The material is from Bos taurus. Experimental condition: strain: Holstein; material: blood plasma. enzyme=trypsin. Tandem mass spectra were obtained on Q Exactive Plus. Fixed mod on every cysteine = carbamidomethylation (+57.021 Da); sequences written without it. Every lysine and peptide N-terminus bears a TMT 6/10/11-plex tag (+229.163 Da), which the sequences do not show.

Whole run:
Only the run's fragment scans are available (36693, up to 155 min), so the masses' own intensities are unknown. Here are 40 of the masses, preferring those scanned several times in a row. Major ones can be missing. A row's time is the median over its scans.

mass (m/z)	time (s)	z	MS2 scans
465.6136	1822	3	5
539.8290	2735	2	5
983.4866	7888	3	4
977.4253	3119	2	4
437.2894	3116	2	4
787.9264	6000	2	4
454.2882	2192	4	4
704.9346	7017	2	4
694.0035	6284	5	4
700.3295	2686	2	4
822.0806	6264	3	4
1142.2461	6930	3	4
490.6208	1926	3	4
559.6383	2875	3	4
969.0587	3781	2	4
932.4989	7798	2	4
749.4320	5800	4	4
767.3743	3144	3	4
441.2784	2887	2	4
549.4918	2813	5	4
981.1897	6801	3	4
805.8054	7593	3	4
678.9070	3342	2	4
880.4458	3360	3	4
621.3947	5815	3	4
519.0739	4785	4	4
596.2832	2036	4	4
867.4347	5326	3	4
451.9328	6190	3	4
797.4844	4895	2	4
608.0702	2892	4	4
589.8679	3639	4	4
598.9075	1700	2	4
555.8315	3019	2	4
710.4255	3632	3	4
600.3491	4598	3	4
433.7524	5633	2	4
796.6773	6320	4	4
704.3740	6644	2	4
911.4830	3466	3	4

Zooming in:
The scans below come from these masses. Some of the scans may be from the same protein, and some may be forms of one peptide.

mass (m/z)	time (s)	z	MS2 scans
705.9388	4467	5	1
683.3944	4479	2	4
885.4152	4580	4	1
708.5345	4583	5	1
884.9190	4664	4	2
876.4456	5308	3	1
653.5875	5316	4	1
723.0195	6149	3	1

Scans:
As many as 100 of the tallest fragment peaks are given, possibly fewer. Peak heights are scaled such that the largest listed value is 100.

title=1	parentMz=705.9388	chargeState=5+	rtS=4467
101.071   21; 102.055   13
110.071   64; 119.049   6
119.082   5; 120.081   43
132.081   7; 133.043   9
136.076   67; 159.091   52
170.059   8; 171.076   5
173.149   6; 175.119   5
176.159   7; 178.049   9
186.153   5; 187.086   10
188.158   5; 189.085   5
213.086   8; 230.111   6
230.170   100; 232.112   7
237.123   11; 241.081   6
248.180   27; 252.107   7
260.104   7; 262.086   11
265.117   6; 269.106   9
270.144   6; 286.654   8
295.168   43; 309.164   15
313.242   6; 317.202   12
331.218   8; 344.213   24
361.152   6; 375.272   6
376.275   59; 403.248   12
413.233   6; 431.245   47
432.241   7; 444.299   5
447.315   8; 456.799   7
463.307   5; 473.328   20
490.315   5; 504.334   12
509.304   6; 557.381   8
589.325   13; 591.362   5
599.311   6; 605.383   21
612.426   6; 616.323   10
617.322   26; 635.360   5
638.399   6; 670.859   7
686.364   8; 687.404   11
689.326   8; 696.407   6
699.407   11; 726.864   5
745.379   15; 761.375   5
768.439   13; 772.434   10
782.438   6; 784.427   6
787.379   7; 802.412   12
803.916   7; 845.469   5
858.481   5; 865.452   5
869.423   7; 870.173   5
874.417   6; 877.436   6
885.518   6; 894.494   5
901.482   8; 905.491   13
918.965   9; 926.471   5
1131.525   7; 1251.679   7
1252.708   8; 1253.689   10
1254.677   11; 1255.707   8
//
Top candidate: NSWQEGDTYTCVVM[Oxidation]HEALHNHYTQK picked at isotope +3
Conf.: 90%
Not ruled out: none
Ions assigned: whole tag (230.17); Y immonium (136.08); H immonium (110.07); y1 (376.28); W immonium (159.09); b2 (431.25); b3 (617.32); b1 (344.21); y3 (605.38); Q immonium (101.07); b4 (745.38); E immonium (102.06); a3 (589.33); y4 (768.44); y5 (905.49); a2 (403.25); y2 (504.33); C(cam) immonium (133.04); y9 2+ (670.86); y11 2+ (803.92); y8-H2O (1251.68); internal-TCV (361.15); b2-H2O (413.23); b5 (874.42); y12 2+ (877.44); b3-H2O (599.31); y8 2+ (635.36); y10-NH3 2+ (726.86)

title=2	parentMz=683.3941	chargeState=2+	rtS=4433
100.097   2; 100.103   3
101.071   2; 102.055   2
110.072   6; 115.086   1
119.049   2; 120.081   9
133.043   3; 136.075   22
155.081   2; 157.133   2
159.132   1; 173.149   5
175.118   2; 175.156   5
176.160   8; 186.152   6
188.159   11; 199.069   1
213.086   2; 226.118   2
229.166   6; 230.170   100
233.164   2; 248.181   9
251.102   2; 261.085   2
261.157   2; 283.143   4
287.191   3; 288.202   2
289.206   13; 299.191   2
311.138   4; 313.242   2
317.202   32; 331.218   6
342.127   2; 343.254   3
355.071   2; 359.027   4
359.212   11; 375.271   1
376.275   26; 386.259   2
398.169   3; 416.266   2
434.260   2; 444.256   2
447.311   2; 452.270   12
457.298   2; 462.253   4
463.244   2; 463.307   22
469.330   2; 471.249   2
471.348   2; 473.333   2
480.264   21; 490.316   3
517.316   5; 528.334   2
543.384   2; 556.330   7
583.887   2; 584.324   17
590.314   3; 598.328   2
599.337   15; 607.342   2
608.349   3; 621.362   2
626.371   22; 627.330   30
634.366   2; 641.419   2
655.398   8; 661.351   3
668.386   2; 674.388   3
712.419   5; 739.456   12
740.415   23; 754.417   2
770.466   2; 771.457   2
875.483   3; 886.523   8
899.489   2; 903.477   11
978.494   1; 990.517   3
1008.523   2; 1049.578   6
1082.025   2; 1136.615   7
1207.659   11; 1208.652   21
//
Top candidate: SYFLYSK
Conf.: 99%
Not ruled out: none
Ions assigned: whole tag (230.17); b1 (317.20); b3 (627.33); y1 (376.28); b4 (740.42); y3 (626.37); y2 (463.31); Y immonium (136.08); b2 (480.26); a3 (599.34); a1 (289.21); y4 (739.46); a2 (452.27); b5 (903.48); F immonium (120.08); y5 (886.52); y6 (1049.58); a4 (712.42); b2-H2O (462.25); internal-YF (311.14); internal-YF-CO (283.14); p-H2O 2+ (674.39); a5 (875.48); b6 (990.52); internal-YS (251.10); internal-FL-CO (233.16); internal-FL (261.16)

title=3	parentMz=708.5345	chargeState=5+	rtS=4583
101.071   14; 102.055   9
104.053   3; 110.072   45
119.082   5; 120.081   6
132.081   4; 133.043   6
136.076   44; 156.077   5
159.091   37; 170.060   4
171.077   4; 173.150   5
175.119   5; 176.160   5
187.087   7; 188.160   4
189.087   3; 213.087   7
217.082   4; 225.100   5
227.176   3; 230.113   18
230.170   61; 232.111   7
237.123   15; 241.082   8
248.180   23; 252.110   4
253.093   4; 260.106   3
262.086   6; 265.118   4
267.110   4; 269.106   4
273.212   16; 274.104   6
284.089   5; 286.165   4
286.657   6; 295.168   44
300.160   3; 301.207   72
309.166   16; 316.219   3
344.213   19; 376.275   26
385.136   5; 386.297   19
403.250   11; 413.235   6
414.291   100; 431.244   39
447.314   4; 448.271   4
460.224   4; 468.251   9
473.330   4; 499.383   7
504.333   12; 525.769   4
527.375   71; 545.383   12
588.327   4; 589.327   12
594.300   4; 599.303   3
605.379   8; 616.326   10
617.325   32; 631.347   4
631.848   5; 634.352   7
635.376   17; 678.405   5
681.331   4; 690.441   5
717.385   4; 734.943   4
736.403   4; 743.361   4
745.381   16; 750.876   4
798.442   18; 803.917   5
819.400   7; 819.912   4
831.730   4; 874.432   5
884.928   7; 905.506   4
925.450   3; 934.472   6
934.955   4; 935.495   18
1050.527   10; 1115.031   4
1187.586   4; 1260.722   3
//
Top candidate: NSWQEGDTYTCVVM[Dioxidation]HEALHNHYTQK
Conf.: 80%
Not ruled out: none
Ions assigned: whole tag (230.17); H immonium (110.07); Y immonium (136.08); b2 (431.24); W immonium (159.09); b3 (617.33); y1 (376.28); b1 (344.21); b4 (745.38); Q immonium (101.07); y2 (504.33); a3 (589.33); a2 (403.25); E immonium (102.06); y3 (605.38); b2-H2O (413.24); C(cam) immonium (133.04); internal-GDT (274.10); b5 (874.43); y11 2+ (803.92); y18 3+ (831.73); y16 2+ (1115.03); y5 (905.51); internal-TCVV (460.22); a4 (717.39); y13 2+ (934.96); y17-H2O 2+ (1187.59); a1 (316.22); b3-H2O (599.30); M immonium (104.05)

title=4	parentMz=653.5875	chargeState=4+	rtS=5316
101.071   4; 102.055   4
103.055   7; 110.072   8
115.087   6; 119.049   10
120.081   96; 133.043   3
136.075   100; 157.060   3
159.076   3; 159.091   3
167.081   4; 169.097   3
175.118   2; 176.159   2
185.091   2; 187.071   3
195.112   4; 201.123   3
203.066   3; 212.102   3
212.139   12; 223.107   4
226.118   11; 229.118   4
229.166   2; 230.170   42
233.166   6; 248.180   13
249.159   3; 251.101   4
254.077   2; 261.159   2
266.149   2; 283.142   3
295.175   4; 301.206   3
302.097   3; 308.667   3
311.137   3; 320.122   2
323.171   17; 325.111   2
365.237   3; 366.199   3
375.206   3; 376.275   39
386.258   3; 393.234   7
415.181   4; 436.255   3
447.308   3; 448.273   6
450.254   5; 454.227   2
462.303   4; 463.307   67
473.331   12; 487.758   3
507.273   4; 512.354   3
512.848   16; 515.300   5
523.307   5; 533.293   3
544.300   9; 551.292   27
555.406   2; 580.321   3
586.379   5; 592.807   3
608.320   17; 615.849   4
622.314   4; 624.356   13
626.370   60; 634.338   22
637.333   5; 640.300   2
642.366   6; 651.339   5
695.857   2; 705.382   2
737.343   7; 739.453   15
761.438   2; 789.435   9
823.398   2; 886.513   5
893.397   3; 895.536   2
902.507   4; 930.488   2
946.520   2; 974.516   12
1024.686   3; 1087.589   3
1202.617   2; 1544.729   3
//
Compared with scan 2, the neutral mass is about 1245.55 Da heavier. Shared peaks include scan 2's y1, y2, y3, y4 and y5.
Top candidate: YGTTPPQLDADSSYFLYSK
Conf.: 99%
Not ruled out: none
Ions assigned: Y immonium (136.08); F immonium (120.08); y2 (463.31); y3 (626.37); whole tag (230.17); y1 (376.28); b3 (551.29); b4-H2O (634.34); internal-PPQ (323.17); y4 (739.45); b7 (974.52); internal-PQ (226.12); b1 (393.23); internal-FL-CO (233.17); y5 (886.51); b2 (450.25); a3 (523.31); internal-PPQLDA (622.31); internal-SY-CO (223.11); internal-PP (195.11); internal-LD (229.12); internal-SY (251.10); internal-LDAD (415.18); Q immonium (101.07); internal-DA (187.07); b3-H2O (533.29); internal-DAD (302.10); internal-YF (311.14); internal-PPQL (436.26); b13-H2O (1544.73); b8 (1087.59); internal-GT (159.08); internal-DS (203.07); internal-LD-CO (201.12); internal-YF-CO (283.14); a1 (365.24); b9 (1202.62); internal-FL (261.16); a7 (946.52); internal-PQLD (454.23)

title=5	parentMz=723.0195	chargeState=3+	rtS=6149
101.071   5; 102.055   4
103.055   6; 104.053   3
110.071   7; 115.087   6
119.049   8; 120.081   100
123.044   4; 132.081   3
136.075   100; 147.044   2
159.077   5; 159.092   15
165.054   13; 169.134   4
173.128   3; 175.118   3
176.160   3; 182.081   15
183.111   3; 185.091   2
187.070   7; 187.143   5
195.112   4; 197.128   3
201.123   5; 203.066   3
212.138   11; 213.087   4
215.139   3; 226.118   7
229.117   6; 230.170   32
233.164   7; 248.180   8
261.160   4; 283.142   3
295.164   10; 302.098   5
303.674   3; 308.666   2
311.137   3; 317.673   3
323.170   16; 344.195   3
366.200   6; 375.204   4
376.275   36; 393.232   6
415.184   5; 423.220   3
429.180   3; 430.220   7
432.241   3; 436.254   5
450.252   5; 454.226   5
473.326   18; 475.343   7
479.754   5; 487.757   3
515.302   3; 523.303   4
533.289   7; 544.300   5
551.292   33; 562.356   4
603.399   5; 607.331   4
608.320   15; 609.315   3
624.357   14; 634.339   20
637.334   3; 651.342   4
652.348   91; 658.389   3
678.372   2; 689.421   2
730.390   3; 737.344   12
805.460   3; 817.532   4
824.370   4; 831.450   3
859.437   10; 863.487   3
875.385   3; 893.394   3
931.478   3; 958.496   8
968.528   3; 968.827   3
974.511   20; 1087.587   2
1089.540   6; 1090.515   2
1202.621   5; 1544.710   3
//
Against scan 4, this peptide measures about 444.28 Da lighter. Recurring here: scan 4's b1, b2, b7, b8 and b9. Shifted by that mass: scan 4's y3 to 182.08 (y1 here), y4 to 295.16 (y2 here).
Top candidate: YGTTPPQLDADSSYFLY
Conf.: 99%
Not ruled out: none
Ions assigned: Y immonium (136.08); F immonium (120.08); b4 (652.35); whole tag (230.17); b4-H2O (634.34); b7 (974.51); internal-PPQ (323.17); y1 (182.08); a4 (624.36); y2 (295.16); internal-FL-CO (233.16); internal-PQ (226.12); b3-H2O (533.29); internal-DA (187.07); b1 (393.23); internal-LD (229.12); internal-LD-CO (201.12); internal-DAD (302.10); b2 (450.25); Q immonium (101.07); b9 (1202.62); internal-PQLD (454.23); internal-PPQL (436.25); internal-LDAD (415.18); internal-GT (159.08); internal-FL (261.16); a3 (523.30); internal-PP (195.11); internal-DS (203.07); internal-YF (311.14); b2-H2O (432.24); internal-YF-CO (283.14); b8 (1087.59)

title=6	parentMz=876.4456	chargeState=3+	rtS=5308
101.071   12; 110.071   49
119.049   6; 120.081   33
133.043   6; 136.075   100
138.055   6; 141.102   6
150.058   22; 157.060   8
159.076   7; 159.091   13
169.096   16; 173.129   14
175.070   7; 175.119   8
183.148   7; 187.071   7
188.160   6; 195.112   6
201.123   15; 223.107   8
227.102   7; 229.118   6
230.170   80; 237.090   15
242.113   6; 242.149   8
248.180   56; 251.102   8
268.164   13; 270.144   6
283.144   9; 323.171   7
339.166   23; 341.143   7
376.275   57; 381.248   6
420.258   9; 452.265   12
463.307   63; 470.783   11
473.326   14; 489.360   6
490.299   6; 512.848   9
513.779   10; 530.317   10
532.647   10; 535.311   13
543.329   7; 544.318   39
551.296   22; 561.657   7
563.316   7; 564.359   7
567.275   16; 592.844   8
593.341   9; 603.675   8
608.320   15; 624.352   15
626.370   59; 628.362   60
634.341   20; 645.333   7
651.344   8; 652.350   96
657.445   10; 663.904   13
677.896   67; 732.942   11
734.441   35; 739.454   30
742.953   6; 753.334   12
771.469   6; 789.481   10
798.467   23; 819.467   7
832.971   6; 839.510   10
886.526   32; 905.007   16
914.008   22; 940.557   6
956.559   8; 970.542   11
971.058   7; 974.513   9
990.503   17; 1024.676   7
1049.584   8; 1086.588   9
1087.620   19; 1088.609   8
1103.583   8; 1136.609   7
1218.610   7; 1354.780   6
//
Top candidate: YGTTP[Oxidation]PQLDADSSYFLYSK
Conf.: 40%
Not ruled out: YGTTPP[Oxidation]QLDADSSYFLYSK 35%
Positional isomers that this scan does not fully resolve.
Ions assigned for the leading candidate: Y immonium (136.08); b4 (652.35); whole tag (230.17); y2 (463.31); y3 (626.37); y1 (376.28); F immonium (120.08); y5 (886.53); y4 (739.45); internal-P[Oxidation]PQ (339.17); b3 (551.30); b4-H2O (634.34); b7 (990.50); internal-P[Oxidation]PQLD (567.28); a4 (624.35); Q immonium (101.07); y6 (1049.58); b8 (1103.58); y7 (1136.61); b9 (1218.61)

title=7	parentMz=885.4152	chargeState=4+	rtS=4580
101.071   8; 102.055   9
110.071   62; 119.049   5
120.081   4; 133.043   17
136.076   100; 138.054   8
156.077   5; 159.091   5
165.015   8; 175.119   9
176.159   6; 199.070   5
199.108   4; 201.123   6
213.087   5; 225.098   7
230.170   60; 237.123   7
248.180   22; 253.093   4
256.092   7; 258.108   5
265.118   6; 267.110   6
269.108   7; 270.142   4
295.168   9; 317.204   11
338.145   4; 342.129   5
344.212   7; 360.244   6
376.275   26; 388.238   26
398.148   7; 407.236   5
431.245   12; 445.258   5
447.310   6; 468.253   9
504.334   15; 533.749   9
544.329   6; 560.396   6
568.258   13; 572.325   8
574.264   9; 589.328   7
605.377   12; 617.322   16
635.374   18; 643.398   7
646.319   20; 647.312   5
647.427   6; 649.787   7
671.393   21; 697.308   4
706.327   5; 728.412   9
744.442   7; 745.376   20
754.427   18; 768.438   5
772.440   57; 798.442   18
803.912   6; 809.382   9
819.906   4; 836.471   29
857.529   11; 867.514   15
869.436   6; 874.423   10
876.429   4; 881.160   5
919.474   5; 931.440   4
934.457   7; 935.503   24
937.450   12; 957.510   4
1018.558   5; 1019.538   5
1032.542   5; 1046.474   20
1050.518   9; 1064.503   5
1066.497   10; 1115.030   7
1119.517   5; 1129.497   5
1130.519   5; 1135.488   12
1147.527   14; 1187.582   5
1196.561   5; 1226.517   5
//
Top candidate: NSWQEGDTYTCVVM[Dioxidation]HEALHNHYTQK
Conf.: 70%
Not ruled out: none
Ions assigned: Y immonium (136.08); H immonium (110.07); whole tag (230.17); y1 (376.28); b4 (745.38); b7 (1046.47); C(cam) immonium (133.04); b3 (617.32); y2 (504.33); b8 (1147.53); b2 (431.25); y3 (605.38); b17 2+ (1135.49); b5 (874.42); E immonium (102.06); Q immonium (101.07); b1 (344.21); a3 (589.33); y16 2+ (1115.03); y11 2+ (803.91); y17 2+ (1196.56); y4 (768.44); W immonium (159.09); y15 2+ (1064.50); y6 (1019.54); b8-H2O (1129.50); y17-H2O 2+ (1187.58); p-NH3 4+ (881.16); a8 (1119.52); internal-HEA (338.15); y12-H2O 2+ (876.43); b6 (931.44)

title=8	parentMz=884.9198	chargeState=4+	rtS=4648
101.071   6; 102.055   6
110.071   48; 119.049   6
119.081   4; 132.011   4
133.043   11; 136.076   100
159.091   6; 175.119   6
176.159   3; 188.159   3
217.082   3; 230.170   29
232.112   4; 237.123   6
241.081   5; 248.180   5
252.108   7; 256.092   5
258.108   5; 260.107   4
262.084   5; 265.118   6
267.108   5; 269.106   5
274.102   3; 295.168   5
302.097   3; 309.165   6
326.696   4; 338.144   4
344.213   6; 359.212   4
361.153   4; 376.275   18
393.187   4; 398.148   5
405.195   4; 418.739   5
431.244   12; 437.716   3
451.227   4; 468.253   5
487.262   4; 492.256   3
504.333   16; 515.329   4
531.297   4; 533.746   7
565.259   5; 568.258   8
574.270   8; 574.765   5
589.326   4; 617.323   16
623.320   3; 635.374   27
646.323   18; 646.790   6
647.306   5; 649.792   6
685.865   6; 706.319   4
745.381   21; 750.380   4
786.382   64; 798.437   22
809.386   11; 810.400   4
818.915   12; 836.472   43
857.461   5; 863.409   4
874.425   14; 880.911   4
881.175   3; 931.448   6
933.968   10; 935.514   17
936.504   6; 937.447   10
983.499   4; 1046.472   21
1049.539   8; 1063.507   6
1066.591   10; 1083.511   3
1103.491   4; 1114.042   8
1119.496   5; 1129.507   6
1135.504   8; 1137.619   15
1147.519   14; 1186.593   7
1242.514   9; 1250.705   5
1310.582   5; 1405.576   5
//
Top candidate: NSWQEGDTYTCVVMHE[Methyl]ALHNH[Oxidation]YTQK
Conf.: 30%
Not ruled out: NSWQEGDTYTCVVMHE[Methyl]ALH[Oxidation]NHYTQK 25%; NSWQEGDTYTCVVMH[Oxidation]E[Methyl]ALHNHYTQK 20%; NSWQEGDTYTCVVM[Oxidation]HE[Methyl]ALHNHYTQK 15%
Positional isomers that this scan does not fully resolve.
Ions assigned for the leading candidate: Y immonium (136.08); H immonium (110.07); whole tag (230.17); b4 (745.38); b7 (1046.47); y1 (376.28); b3 (617.32); y2 (504.33); b8 (1147.52); b5 (874.43); b2 (431.24); y11 2+ (818.92); C(cam) immonium (133.04); y13 2+ (933.97); y16 2+ (1114.04); Q immonium (101.07); b1 (344.21); b8-H2O (1129.51); W immonium (159.09); E immonium (102.06); b6 (931.45); b9 (1310.58); internal-GDT-H2O (256.09); a3 (589.33); internal-TCV (361.15); internal-GDT (274.10); internal-EGD (302.10)

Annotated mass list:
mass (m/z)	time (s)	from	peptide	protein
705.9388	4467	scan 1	NSWQEGDTYTCVVM[Oxidation]HEALHNHYTQK picked at isotope +3	Ig-like domain-containing protein (A0A3Q1M3L6)
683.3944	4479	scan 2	SYFLYSK	Ig-like domain-containing protein (A0A3Q1M3L6)
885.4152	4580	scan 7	NSWQEGDTYTCVVM[Dioxidation]HEALHNHYTQK (uncertain)	Ig-like domain-containing protein (A0A3Q1M3L6), if the peptide is right
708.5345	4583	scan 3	NSWQEGDTYTCVVM[Dioxidation]HEALHNHYTQK (uncertain)	Ig-like domain-containing protein (A0A3Q1M3L6), if the peptide is right
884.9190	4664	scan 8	NSWQEGDTYTCVVMHE[Methyl]ALHNH[Oxidation]YTQK (site uncertain)	Ig-like domain-containing protein (A0A3Q1M3L6)
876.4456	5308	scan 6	YGTTP[Oxidation]PQLDADSSYFLYSK (only a guess)	Ig-like domain-containing protein (A0A3Q1M3L6), if the peptide is right
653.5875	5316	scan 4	YGTTPPQLDADSSYFLYSK	Ig-like domain-containing protein (A0A3Q1M3L6)
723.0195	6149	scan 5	YGTTPPQLDADSSYFLY	Ig-like domain-containing protein (A0A3Q1M3L6)

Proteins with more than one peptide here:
- Scans 1, 2, 4, 5 and 8: 4 peptides of Ig-like domain-containing protein (A0A3Q1M3L6). These scans cover residues 299-317 and 323-347 of its 425 residues. Scans 3, 6 and 7 may belong here too.